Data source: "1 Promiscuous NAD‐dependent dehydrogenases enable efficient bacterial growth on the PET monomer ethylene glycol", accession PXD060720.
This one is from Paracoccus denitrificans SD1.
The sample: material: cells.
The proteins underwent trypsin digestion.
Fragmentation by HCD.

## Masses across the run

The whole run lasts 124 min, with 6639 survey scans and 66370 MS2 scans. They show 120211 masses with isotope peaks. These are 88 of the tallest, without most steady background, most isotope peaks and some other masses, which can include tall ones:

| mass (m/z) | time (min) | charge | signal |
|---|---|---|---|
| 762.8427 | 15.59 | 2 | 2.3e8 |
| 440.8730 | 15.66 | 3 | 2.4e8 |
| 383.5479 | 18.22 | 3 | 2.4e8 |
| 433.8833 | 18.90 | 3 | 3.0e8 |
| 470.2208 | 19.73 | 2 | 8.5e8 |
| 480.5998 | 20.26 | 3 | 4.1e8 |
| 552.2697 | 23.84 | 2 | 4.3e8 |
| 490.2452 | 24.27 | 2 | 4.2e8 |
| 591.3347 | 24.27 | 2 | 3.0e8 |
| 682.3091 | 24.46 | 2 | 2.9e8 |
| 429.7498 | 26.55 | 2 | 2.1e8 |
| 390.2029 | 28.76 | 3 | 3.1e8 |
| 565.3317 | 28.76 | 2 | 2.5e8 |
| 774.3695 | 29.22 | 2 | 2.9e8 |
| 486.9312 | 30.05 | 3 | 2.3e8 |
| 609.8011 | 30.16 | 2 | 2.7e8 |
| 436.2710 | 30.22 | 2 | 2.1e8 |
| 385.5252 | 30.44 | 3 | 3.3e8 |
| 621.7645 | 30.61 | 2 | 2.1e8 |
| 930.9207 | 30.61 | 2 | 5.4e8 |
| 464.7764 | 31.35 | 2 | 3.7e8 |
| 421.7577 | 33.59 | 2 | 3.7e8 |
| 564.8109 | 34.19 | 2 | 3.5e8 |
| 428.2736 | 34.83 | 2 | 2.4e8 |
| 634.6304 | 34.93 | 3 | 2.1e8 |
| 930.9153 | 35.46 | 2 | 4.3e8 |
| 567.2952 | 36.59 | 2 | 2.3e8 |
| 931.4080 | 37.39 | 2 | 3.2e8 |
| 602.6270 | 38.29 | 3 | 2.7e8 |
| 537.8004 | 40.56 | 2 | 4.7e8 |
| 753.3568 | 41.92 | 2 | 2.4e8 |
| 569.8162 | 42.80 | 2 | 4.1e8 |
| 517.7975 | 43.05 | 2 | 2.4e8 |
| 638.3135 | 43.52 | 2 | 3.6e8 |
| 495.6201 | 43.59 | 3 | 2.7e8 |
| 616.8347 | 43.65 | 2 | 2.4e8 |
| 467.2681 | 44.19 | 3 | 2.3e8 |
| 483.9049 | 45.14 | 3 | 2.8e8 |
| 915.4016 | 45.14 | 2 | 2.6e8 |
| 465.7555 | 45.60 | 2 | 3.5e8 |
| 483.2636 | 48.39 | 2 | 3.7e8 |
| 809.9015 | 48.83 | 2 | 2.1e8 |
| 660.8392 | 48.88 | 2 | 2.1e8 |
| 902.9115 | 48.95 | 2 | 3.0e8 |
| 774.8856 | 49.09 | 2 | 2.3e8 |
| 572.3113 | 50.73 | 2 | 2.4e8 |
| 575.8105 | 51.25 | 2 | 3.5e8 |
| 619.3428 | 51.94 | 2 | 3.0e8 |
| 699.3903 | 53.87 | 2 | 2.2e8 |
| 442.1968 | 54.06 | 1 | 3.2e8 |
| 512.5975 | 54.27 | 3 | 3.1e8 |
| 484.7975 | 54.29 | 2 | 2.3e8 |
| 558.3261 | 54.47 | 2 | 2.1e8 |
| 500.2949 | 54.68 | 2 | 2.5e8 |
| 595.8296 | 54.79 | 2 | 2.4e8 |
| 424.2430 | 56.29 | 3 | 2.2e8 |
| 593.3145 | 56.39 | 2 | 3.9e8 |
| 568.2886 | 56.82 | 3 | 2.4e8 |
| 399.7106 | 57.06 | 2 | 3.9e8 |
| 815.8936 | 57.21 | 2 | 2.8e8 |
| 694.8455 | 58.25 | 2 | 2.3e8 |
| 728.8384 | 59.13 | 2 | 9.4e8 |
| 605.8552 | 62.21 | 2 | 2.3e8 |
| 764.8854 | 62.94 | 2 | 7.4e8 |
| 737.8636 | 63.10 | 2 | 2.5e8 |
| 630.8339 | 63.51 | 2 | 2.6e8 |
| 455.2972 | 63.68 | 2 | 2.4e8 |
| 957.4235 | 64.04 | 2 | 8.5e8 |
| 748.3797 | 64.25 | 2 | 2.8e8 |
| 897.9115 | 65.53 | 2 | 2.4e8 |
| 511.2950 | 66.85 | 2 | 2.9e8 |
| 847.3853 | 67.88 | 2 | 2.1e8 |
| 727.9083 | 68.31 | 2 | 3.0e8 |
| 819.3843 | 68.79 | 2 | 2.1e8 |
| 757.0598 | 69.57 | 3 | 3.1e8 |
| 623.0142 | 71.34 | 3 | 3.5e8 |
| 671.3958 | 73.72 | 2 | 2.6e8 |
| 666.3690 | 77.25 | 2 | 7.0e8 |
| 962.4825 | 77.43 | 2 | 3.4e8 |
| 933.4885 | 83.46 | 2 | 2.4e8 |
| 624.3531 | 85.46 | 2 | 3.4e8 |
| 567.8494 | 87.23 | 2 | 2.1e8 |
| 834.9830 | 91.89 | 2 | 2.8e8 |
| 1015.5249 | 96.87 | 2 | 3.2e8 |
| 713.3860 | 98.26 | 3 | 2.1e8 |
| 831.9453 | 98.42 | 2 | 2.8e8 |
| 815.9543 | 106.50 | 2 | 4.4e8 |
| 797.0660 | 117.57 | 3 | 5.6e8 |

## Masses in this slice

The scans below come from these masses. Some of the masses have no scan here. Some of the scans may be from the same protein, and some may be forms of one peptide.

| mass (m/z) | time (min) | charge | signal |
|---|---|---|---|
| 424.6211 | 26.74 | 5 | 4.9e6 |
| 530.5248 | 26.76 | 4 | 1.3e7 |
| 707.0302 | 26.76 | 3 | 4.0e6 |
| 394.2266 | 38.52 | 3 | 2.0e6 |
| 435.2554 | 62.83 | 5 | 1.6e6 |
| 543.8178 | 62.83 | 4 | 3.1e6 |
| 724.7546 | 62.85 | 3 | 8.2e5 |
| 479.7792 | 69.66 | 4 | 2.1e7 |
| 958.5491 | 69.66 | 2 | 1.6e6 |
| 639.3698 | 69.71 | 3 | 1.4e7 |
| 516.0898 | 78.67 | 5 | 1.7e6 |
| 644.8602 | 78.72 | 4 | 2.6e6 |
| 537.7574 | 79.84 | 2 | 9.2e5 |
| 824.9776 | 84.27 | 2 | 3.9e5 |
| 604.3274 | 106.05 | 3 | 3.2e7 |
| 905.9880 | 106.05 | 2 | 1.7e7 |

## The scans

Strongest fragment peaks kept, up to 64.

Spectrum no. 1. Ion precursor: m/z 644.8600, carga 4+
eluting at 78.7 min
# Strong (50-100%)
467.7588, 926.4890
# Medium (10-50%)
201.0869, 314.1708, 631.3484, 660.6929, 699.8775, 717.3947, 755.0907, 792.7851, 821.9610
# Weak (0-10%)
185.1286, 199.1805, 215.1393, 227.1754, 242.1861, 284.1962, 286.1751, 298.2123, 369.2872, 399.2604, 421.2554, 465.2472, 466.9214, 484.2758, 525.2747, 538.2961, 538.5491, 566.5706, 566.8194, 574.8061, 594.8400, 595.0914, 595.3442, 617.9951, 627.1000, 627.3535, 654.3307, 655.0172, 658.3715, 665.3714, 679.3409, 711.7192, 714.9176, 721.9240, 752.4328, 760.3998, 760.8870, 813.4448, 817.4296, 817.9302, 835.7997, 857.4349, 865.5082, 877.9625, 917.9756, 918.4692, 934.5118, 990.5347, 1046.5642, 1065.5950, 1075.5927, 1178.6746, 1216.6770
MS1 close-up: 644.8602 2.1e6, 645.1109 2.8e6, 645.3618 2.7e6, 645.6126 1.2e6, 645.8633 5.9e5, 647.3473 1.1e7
Ranking:
- AELLGIKPENIHIVDVREEFVR (0.99)
Source protein: Argininosuccinate synthase (argG, A1AZB7)
Identified fragments:
| m/z | ion |
|---|---|
| 199.1805 | internal LL-CO |
| 201.0869 | b2 |
| 227.1754 | internal LL |
| 242.1861 | internal IK |
| 284.1962 | internal LLG |
| 286.1751 | a3 |
| 314.1708 | b3 |
| 421.2554 | y3 |
| 465.2472 | internal HIVD |
| 466.9214 | y11+++ |
| 467.7588 | y7++ |
| 484.2758 | b5 |
| 525.2747 | y8++ |
| 566.5706 | y19++++ |
| 566.8194 | y19++++ 13C |
| 574.8061 | y9++ |
| 594.8400 | y20++++ |
| 595.0914 | y20++++ 13C |
| 595.3442 | y20++++ 13C2 |
| 617.9951 | y15+++ |
| 627.1000 | y21++++ |
| 627.3535 | y21++++ 13C |
| 631.3484 | y10++ |
| 658.3715 | b12++ |
| 660.6929 | y16+++ |
| 679.3409 | y5 |
| 699.8775 | y11++ |
| 714.9176 | b13++ |
| 717.3947 | y18+++ |
| 755.0907 | y19+++ |
| 792.7851 | y20+++ |
| 813.4448 | y13++ |
| 817.4296 | y6-H2O |
| 821.9610 | b15++ |
| 835.7997 | y21+++ |
| 877.9625 | y14++ |
| 917.9756 | y15-NH3++ |
| 918.4692 | y15-NH3++ 13C |
| 926.4890 | y15++ |
| 934.5118 | y7 |
| 990.5347 | y16++ |
| 1065.5950 | b10 |
| 1075.5927 | y18++ |
| 1178.6746 | b11 |

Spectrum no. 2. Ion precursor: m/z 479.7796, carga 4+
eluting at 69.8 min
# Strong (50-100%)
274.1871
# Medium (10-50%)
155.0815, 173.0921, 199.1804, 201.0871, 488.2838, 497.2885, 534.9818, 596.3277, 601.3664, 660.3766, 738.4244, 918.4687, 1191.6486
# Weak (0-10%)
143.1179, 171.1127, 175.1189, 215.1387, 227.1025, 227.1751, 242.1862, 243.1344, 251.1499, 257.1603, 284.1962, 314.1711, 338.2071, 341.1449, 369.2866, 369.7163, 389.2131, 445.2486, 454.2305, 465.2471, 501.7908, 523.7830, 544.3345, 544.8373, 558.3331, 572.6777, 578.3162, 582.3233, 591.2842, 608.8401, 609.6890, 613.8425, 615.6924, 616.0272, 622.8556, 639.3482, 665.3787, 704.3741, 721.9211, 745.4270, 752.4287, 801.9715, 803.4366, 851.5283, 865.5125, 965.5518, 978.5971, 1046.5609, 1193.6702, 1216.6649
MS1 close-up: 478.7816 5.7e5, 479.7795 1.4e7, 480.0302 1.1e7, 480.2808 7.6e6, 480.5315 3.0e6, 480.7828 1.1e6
Against scan 1, the neutral mass is about 660.32 Da lighter. Recurring here: scan 1's b2 and b3. Shifted by that mass, divided by the ion's charge: that scan's y7 to 274.1871 (y2 here), y11++ to 369.7163 (y6++ here), y15++ to 596.3277 (y10++ here), y16++ to 660.3766 (y11++ here), y18++ to 745.4270 (y13++ here).
Ranking:
- AELLGIKPENIHIVDVR (0.99)
Source protein: Argininosuccinate synthase (argG, A1AZB7)
Identified fragments:
| m/z | ion |
|---|---|
| 143.1179 | internal LG-CO |
| 171.1127 | internal LG |
| 173.0921 | a2 |
| 175.1189 | y1 |
| 199.1804 | internal LL-CO |
| 201.0871 | b2 |
| 215.1387 | internal EL-CO |
| 227.1025 | internal PE |
| 227.1751 | internal LL |
| 242.1862 | internal IK |
| 243.1344 | internal EL |
| 251.1499 | internal IH |
| 257.1603 | y2-NH3 |
| 274.1871 | y2 |
| 284.1962 | internal LLG |
| 314.1711 | b3 |
| 341.1449 | internal PEN |
| 369.7163 | y6++ |
| 389.2131 | y3 |
| 454.2305 | internal PENI |
| 465.2471 | internal HIVD |
| 488.2838 | y4 |
| 497.2885 | y13+++ |
| 534.9818 | y14+++ |
| 572.6777 | y15+++ |
| 591.2842 | internal PENIH |
| 596.3277 | y10++ |
| 601.3664 | y5 |
| 615.6924 | y16+++ |
| 616.0272 | y16+++ 13C |
| 660.3766 | y11++ |
| 704.3741 | internal PENIHI |
| 738.4244 | y6 |
| 745.4270 | y13++ |
| 801.9715 | y14++ |
| 965.5518 | y8 |
| 1191.6486 | y10 |

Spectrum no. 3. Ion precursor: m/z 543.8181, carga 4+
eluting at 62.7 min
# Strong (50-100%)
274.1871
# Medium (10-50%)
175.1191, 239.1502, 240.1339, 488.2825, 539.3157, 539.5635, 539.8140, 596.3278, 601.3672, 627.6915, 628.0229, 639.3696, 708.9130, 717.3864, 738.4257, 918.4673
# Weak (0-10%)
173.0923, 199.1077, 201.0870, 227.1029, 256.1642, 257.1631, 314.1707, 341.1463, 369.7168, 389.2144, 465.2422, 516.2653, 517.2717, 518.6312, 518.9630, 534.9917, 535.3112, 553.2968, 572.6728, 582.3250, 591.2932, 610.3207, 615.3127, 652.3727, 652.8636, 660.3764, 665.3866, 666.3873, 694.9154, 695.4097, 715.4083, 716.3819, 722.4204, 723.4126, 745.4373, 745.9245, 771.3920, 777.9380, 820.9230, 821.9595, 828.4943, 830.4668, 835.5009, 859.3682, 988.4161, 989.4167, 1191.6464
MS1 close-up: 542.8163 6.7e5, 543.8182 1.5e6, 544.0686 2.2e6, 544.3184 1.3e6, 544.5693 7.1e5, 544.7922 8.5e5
Against scan 2, this peptide measures about 256.15 Da heavier. The peaks in common include that scan's y4, y5, y6, y6++, y10, y10++, y11++ and y15+++.
Ranking:
- QKAELLGIKPENIHIVDVR (0.99)
Source protein: Argininosuccinate synthase (argG, A1AZB7)
Identified fragments:
| m/z | ion |
|---|---|
| 173.0923 | internal AE-CO |
| 175.1191 | y1 |
| 199.1077 | internal PE-CO |
| 201.0870 | internal AE |
| 227.1029 | internal PE |
| 239.1502 | b2-H2O |
| 240.1339 | b2-NH3 |
| 257.1631 | b2 |
| 274.1871 | y2 |
| 314.1707 | internal AEL |
| 341.1463 | internal PEN |
| 369.7168 | y6++ |
| 389.2144 | y3 |
| 465.2422 | internal HIVD |
| 488.2825 | y4 |
| 539.3157 | precursor-H2O++++ |
| 539.5635 | precursor-NH3++++ |
| 539.8140 | precursor-NH3++++ 13C |
| 553.2968 | b5-NH3 |
| 572.6728 | y15+++ |
| 591.2932 | internal PENIH |
| 596.3278 | y10++ |
| 601.3672 | y5 |
| 639.3696 | y17+++ |
| 652.3727 | b12-H2O++ |
| 652.8636 | b12-NH3++ |
| 660.3764 | y11++ |
| 666.3873 | b6-NH3 |
| 708.9130 | b13-H2O++ |
| 722.4204 | b7-H2O |
| 738.4257 | y6 |
| 777.9380 | b14-NH3++ |
| 835.5009 | b8-H2O |
| 1191.6464 | y10 |

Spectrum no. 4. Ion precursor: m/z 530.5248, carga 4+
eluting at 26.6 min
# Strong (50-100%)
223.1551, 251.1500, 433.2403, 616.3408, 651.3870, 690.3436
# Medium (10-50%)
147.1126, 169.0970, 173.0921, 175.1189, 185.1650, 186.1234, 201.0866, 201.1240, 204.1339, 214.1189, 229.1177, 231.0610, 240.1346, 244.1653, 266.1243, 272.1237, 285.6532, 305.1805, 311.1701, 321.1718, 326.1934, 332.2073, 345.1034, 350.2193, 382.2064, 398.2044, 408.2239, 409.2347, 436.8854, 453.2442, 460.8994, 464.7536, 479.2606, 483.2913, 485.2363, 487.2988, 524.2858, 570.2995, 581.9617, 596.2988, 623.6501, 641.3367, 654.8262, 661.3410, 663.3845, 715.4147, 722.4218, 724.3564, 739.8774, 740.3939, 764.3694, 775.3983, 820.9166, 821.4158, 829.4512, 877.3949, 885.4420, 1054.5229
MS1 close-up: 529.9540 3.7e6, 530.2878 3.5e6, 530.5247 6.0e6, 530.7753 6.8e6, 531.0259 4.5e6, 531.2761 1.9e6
Ranking:
- HLVEIAHQHGADAVAHGATGK (0.99)
Source protein: Argininosuccinate synthase (argG, A1AZB7)
Identified fragments:
| m/z | ion |
|---|---|
| 147.1126 | y1 |
| 173.0921 | internal AT |
| 186.1234 | y2-H2O |
| 201.1240 | internal VE-CO |
| 204.1339 | y2 |
| 223.1551 | a2 |
| 229.1177 | internal VE |
| 240.1346 | b4++ |
| 251.1500 | b2 |
| 266.1243 | internal HQ |
| 285.6532 | y6++ |
| 305.1805 | y3 |
| 321.1718 | y7++ |
| 332.2073 | b3-H2O |
| 350.2193 | b3 |
| 433.2403 | y5 |
| 436.8854 | b12+++ |
| 464.7536 | b8++ |
| 479.2606 | b4 |
| 570.2995 | y6 |
| 581.9617 | b17+++ |
| 596.2988 | y13++ |
| 623.6501 | y19+++ |
| 641.3367 | y7 |
| 654.8262 | b12++ |
| 661.3410 | y20+++ |
| 663.3845 | b6 |
| 690.3436 | b13++ |
| 739.8774 | b14++ |
| 764.3694 | y16++ |
| 775.3983 | b15++ |
| 820.9166 | y17++ |
| 821.4158 | y17++ 13C |
| 885.4420 | y18++ |
| 1054.5229 | y12 |
Apparently also in the isolation window: AEAAAAPAAAAAPAPAAPK (3+, m/z 529.95): b2 201.0866, y2 244.1653, b3 272.1237, y5 483.2913, b6 485.2363, y7 651.3870, y8 722.4218

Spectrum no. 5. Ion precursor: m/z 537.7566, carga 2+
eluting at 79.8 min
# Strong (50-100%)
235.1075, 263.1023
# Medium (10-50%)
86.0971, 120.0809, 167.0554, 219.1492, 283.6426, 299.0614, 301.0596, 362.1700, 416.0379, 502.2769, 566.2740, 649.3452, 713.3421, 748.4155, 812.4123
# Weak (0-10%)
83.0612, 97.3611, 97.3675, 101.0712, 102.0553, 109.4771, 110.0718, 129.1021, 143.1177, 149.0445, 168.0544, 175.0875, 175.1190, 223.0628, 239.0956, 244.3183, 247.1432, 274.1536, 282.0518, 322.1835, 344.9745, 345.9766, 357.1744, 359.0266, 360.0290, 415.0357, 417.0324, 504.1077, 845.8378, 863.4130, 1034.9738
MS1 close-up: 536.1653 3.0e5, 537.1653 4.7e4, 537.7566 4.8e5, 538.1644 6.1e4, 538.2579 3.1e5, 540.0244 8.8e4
Ranking:
- DFVFPM[Oxidation]FR (0.99)
Source protein: Argininosuccinate synthase (argG, A1AZB7)
Identified fragments:
| m/z | ion |
|---|---|
| 120.0809 | imm F |
| 175.1190 | y1 |
| 219.1492 | internal FV-CO |
| 235.1075 | a2 |
| 247.1432 | internal FV |
| 263.1023 | b2 |
| 283.6426 | y4++ |
| 322.1835 | y2 |
| 357.1744 | y5++ |
| 362.1700 | b3 |
| 502.2769 | y4-CH4SO |
| 566.2740 | y4 |
| 649.3452 | y5-CH4SO |
| 713.3421 | y5 |
| 748.4155 | y6-CH4SO |
| 812.4123 | y6 |

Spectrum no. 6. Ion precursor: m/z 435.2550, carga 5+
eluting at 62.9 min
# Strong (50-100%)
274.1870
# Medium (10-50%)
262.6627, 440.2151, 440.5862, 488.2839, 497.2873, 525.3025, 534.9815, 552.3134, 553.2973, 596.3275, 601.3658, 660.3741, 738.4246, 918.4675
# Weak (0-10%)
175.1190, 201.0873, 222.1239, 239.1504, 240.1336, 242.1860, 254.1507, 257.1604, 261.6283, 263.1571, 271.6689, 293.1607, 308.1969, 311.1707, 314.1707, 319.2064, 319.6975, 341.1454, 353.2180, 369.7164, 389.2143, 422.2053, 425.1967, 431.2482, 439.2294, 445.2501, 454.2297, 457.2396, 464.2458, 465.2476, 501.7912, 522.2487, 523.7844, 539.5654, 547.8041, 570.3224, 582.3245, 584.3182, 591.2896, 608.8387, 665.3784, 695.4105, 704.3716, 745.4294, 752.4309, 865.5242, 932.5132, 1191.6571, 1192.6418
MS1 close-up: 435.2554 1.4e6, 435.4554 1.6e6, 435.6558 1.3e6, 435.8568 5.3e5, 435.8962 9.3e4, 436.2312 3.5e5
Same neutral mass as scan 3, at another charge and at about the same time. Shared peaks include scan 3's y3, y4, y5, y6, y6++, y10, y10++ and y11++.
Ranking:
- QKAELLGIKPENIHIVDVR (0.99)
Source protein: Argininosuccinate synthase (argG, A1AZB7)
Identified fragments:
| m/z | ion |
|---|---|
| 175.1190 | y1 |
| 201.0873 | internal AE |
| 239.1504 | b2-H2O |
| 240.1336 | b2-NH3 |
| 242.1860 | internal IK |
| 257.1604 | b2 |
| 274.1870 | y2 |
| 311.1707 | b3-NH3 |
| 314.1707 | internal AEL |
| 341.1454 | internal PEN |
| 369.7164 | y6++ |
| 389.2143 | y3 |
| 439.2294 | b4-H2O |
| 440.2151 | b4-NH3 |
| 440.5862 | y11+++ |
| 454.2297 | internal PENI |
| 457.2396 | b4 |
| 465.2476 | internal HIVD |
| 488.2839 | y4 |
| 497.2873 | y13+++ |
| 534.9815 | y14+++ |
| 547.8041 | y9++ |
| 552.3134 | b5-H2O |
| 553.2973 | b5-NH3 |
| 570.3224 | b5 |
| 591.2896 | internal PENIH |
| 596.3275 | y10++ |
| 601.3658 | y5 |
| 660.3741 | y11++ |
| 704.3716 | internal PENIHI |
| 738.4246 | y6 |
| 745.4294 | y13++ |
| 1191.6571 | y10 |

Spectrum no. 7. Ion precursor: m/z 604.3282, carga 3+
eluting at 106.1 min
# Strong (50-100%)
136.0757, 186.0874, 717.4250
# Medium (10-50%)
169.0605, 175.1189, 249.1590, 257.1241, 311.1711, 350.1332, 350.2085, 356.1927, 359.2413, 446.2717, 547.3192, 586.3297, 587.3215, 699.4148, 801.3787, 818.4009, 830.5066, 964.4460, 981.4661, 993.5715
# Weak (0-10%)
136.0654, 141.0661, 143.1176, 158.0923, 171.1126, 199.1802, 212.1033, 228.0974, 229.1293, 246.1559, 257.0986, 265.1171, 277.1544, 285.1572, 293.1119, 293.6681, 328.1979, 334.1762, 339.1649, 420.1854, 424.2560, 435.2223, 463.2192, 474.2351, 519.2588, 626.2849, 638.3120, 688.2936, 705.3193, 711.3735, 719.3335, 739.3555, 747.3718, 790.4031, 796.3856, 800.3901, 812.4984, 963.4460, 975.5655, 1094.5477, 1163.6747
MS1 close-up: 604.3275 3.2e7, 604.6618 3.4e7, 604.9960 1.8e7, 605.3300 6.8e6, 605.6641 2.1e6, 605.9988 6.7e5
Ranking:
- ANAVYEGLYLLGTSIAR (0.99)
Source protein: Argininosuccinate synthase (argG, A1AZB7)
Identified fragments:
| m/z | ion |
|---|---|
| 136.0757 | imm Y |
| 143.1176 | internal AV-CO |
| 158.0923 | a2 |
| 169.0605 | b2-NH3 |
| 171.1126 | internal AV |
| 175.1189 | y1 |
| 186.0874 | b2 |
| 229.1293 | a3 |
| 246.1559 | y2 |
| 249.1590 | internal LY-CO |
| 257.1241 | b3 |
| 265.1171 | internal YE-CO |
| 277.1544 | internal LY |
| 285.1572 | internal NAV |
| 293.1119 | internal YE |
| 293.6681 | y6-H2O++ |
| 328.1979 | a4 |
| 334.1762 | internal AVY |
| 339.1649 | b4-NH3 |
| 350.1332 | internal YEG |
| 350.2085 | y7-H2O++ |
| 356.1927 | b4 |
| 359.2413 | y3 |
| 446.2717 | y4 |
| 463.2192 | internal AVYE |
| 519.2588 | b5 |
| 547.3192 | y5 |
| 586.3297 | y6-H2O |
| 688.2936 | b7-NH3 |
| 699.4148 | y7-H2O |
| 705.3193 | b7 |
| 717.4250 | y7 |
| 790.4031 | a8 |
| 800.3901 | b8-H2O |
| 801.3787 | b8-NH3 |
| 812.4984 | y8-H2O |
| 818.4009 | b8 |
| 830.5066 | y8 |
| 964.4460 | b9-NH3 |
| 975.5655 | y9-H2O |
| 981.4661 | b9 |
| 993.5715 | y9 |
| 1094.5477 | b10 |
| 1163.6747 | y11 |

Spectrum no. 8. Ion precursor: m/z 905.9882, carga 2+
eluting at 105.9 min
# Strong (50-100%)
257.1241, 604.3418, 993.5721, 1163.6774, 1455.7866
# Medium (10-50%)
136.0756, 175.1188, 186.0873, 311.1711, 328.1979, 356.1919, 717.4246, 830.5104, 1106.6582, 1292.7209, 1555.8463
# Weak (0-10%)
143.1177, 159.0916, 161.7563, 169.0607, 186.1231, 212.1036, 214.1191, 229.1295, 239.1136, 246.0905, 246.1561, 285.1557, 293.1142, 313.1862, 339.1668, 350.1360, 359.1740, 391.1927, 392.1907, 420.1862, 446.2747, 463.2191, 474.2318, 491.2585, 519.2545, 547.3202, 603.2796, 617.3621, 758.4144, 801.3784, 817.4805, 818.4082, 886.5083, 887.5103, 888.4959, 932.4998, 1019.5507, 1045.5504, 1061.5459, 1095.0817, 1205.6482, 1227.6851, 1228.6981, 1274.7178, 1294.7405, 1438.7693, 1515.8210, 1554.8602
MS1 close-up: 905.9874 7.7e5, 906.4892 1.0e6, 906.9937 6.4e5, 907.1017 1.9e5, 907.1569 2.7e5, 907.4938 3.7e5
The same neutral mass as scan 7, in a different charge state and at about the same time. The peaks in common include that scan's y1, y2, y4, y5, y7, y8, y9 and y11.
Ranking:
- ANAVYEGLYLLGTSIAR (0.99)
Source protein: Argininosuccinate synthase (argG, A1AZB7)
Identified fragments:
| m/z | ion |
|---|---|
| 136.0756 | imm Y |
| 169.0607 | b2-NH3 |
| 175.1188 | y1 |
| 186.0873 | b2 |
| 229.1295 | a3 |
| 239.1136 | b3-H2O |
| 246.1561 | y2 |
| 257.1241 | b3 |
| 285.1557 | internal NAV |
| 293.1142 | internal YE |
| 328.1979 | a4 |
| 339.1668 | b4-NH3 |
| 350.1360 | internal YEG |
| 356.1919 | b4 |
| 446.2747 | y4 |
| 463.2191 | internal AVYE |
| 491.2585 | a5 |
| 519.2545 | b5 |
| 547.3202 | y5 |
| 604.3418 | y6 |
| 717.4246 | y7 |
| 801.3784 | b8-NH3 |
| 818.4082 | b8 |
| 830.5104 | y8 |
| 993.5721 | y9 |
| 1106.6582 | y10 |
| 1163.6774 | y11 |
| 1274.7178 | y12-H2O |
| 1292.7209 | y12 |
| 1438.7693 | y13-NH3 |
| 1455.7866 | y13 |
| 1554.8602 | y14 |

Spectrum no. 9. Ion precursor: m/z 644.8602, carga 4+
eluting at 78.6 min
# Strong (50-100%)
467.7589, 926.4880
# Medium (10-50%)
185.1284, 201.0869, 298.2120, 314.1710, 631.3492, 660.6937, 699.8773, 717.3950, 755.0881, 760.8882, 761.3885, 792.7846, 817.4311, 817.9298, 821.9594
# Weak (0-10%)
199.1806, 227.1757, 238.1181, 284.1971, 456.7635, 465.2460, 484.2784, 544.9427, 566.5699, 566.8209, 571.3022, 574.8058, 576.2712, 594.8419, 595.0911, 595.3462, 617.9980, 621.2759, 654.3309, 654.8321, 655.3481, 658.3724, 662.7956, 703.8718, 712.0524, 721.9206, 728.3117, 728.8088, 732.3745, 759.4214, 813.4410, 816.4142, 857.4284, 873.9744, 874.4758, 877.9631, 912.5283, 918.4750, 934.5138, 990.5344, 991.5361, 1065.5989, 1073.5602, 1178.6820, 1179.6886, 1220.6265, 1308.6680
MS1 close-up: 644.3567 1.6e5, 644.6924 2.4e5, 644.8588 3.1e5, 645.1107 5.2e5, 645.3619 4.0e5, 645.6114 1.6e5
Same precursor as scan 1 and at about the same time. Shared peaks include that scan's y15+++, y16++, y16+++, y18+++, y19+++, y19++++, y20+++ and y20++++.
Ranking:
- AELLGIKPENIHIVDVREEFVR (0.99)
Source protein: Argininosuccinate synthase (argG, A1AZB7)
Identified fragments:
| m/z | ion |
|---|---|
| 199.1806 | internal LL-CO |
| 201.0869 | b2 |
| 227.1757 | internal LL |
| 284.1971 | internal LLG |
| 314.1710 | b3 |
| 465.2460 | internal HIVD |
| 467.7589 | y7++ |
| 484.2784 | b5 |
| 566.5699 | y19++++ |
| 566.8209 | y19++++ 13C |
| 574.8058 | y9++ |
| 594.8419 | y20++++ |
| 595.0911 | y20++++ 13C |
| 595.3462 | y20++++ 13C2 |
| 617.9980 | y15+++ |
| 631.3492 | y10++ |
| 658.3724 | b12++ |
| 660.6937 | y16+++ |
| 699.8773 | y11++ |
| 717.3950 | y18+++ |
| 755.0881 | y19+++ |
| 792.7846 | y20+++ |
| 813.4410 | y13++ |
| 817.4311 | y6-H2O |
| 821.9594 | b15++ |
| 877.9631 | y14++ |
| 926.4880 | y15++ |
| 934.5138 | y7 |
| 990.5344 | y16++ |
| 1065.5989 | b10 |
| 1178.6820 | b11 |
| 1179.6886 | b11 13C |

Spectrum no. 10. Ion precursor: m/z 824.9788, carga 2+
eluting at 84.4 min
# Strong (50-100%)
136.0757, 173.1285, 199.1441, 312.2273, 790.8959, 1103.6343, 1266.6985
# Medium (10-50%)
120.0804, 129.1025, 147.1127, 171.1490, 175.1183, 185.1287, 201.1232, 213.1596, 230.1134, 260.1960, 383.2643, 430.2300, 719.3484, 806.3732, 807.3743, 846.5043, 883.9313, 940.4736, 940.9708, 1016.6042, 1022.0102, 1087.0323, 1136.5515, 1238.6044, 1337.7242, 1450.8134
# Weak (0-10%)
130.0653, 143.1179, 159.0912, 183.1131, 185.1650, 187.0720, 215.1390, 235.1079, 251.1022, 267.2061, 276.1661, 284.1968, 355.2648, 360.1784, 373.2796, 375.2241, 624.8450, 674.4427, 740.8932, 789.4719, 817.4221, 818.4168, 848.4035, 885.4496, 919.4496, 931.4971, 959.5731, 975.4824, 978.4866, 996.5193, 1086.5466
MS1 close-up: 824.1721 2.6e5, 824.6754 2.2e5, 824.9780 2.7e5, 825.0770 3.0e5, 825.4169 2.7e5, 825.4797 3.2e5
Ranking:
- VVLAYSGGLDTSIILK (0.99)
Source protein: Argininosuccinate synthase (argG, A1AZB7)
Identified fragments:
| m/z | ion |
|---|---|
| 129.1025 | y1-H2O |
| 136.0757 | imm Y |
| 147.1127 | y1 |
| 171.1490 | a2 |
| 173.1285 | internal SI-CO |
| 183.1131 | internal SI-H2O |
| 185.1287 | internal LA |
| 185.1650 | internal VL-CO |
| 199.1441 | b2 |
| 201.1232 | internal SI |
| 213.1596 | internal VL |
| 235.1079 | internal AY |
| 251.1022 | internal YS |
| 260.1960 | y2 |
| 284.1968 | internal VLA |
| 312.2273 | b3 |
| 373.2796 | y3 |
| 383.2643 | b4 |
| 624.8450 | y12-H2O++ |
| 674.4427 | y6 |
| 789.4719 | y7 |
| 959.5731 | y9 |
| 1016.6042 | y10 |
| 1103.6343 | y11 |
| 1266.6985 | y12 |
| 1337.7242 | y13 |
| 1450.8134 | y14 |

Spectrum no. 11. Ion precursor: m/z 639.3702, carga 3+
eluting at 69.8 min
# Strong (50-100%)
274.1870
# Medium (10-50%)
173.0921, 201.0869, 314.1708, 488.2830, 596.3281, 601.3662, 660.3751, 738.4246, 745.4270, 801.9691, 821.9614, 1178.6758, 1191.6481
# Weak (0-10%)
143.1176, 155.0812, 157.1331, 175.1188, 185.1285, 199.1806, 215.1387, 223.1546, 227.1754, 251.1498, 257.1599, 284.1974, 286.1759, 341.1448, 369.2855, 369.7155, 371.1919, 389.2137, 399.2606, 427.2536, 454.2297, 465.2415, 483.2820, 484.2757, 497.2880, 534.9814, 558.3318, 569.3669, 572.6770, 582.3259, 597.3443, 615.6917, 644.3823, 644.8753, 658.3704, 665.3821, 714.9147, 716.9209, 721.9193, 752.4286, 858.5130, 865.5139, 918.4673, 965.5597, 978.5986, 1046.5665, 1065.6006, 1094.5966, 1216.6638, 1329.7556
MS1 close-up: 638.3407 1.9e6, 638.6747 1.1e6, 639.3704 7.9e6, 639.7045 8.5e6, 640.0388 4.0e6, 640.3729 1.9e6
Same neutral mass as scan 2, in a different charge state and at about the same time. The peaks in common include that scan's y10, y10++, y11++, y13++, y14++, y14+++, y15+++ and y16+++.
Ranking:
- AELLGIKPENIHIVDVR (0.99)
Source protein: Argininosuccinate synthase (argG, A1AZB7)
Identified fragments:
| m/z | ion |
|---|---|
| 173.0921 | a2 |
| 175.1188 | y1 |
| 199.1806 | internal LL-CO |
| 201.0869 | b2 |
| 223.1546 | internal IH-CO |
| 227.1754 | internal LL |
| 251.1498 | internal IH |
| 257.1599 | y2-NH3 |
| 274.1870 | y2 |
| 284.1974 | internal LLG |
| 286.1759 | a3 |
| 314.1708 | b3 |
| 341.1448 | internal PEN |
| 369.7155 | y6++ |
| 389.2137 | y3 |
| 399.2606 | a4 |
| 427.2536 | b4 |
| 454.2297 | internal PENI |
| 483.2820 | y8++ |
| 484.2757 | b5 |
| 488.2830 | y4 |
| 534.9814 | y14+++ |
| 572.6770 | y15+++ |
| 596.3281 | y10++ |
| 601.3662 | y5 |
| 615.6917 | y16+++ |
| 658.3704 | b12++ |
| 660.3751 | y11++ |
| 714.9147 | b13++ |
| 716.9209 | y12++ |
| 738.4246 | y6 |
| 745.4270 | y13++ |
| 801.9691 | y14++ |
| 821.9614 | b15++ |
| 858.5130 | y15++ |
| 965.5597 | y8 |
| 1065.6006 | b10 |
| 1094.5966 | y9 |
| 1178.6758 | b11 |
| 1191.6481 | y10 |

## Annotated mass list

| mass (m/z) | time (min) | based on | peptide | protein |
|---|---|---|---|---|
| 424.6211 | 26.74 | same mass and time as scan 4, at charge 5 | HLVEIAHQHGADAVAHGATGK | argG |
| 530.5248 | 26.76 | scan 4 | HLVEIAHQHGADAVAHGATGK | argG |
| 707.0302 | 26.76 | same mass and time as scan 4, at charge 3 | HLVEIAHQHGADAVAHGATGK | argG |
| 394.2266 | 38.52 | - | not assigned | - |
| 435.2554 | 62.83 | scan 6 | QKAELLGIKPENIHIVDVR | argG |
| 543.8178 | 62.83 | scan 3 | QKAELLGIKPENIHIVDVR | argG |
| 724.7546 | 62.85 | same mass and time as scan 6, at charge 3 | QKAELLGIKPENIHIVDVR | argG |
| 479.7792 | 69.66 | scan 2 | AELLGIKPENIHIVDVR | argG |
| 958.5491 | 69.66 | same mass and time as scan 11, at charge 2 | AELLGIKPENIHIVDVR | argG |
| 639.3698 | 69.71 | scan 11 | AELLGIKPENIHIVDVR | argG |
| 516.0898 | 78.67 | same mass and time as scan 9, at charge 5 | AELLGIKPENIHIVDVREEFVR | argG |
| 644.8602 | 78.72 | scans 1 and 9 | AELLGIKPENIHIVDVREEFVR | argG |
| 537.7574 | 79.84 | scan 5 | DFVFPM[Oxidation]FR | argG |
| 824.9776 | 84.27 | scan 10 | VVLAYSGGLDTSIILK | argG |
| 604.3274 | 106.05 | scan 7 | ANAVYEGLYLLGTSIAR | argG |
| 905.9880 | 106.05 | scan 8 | ANAVYEGLYLLGTSIAR | argG |

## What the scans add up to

- Scans 1, 2, 3, 4, 5, 6, 7, 8, 9, 10 and 11: 7 peptides of Argininosuccinate synthase (argG, A1AZB7). These scans cover residues 8-23, 51-99 and 105-125 of its 408 residues.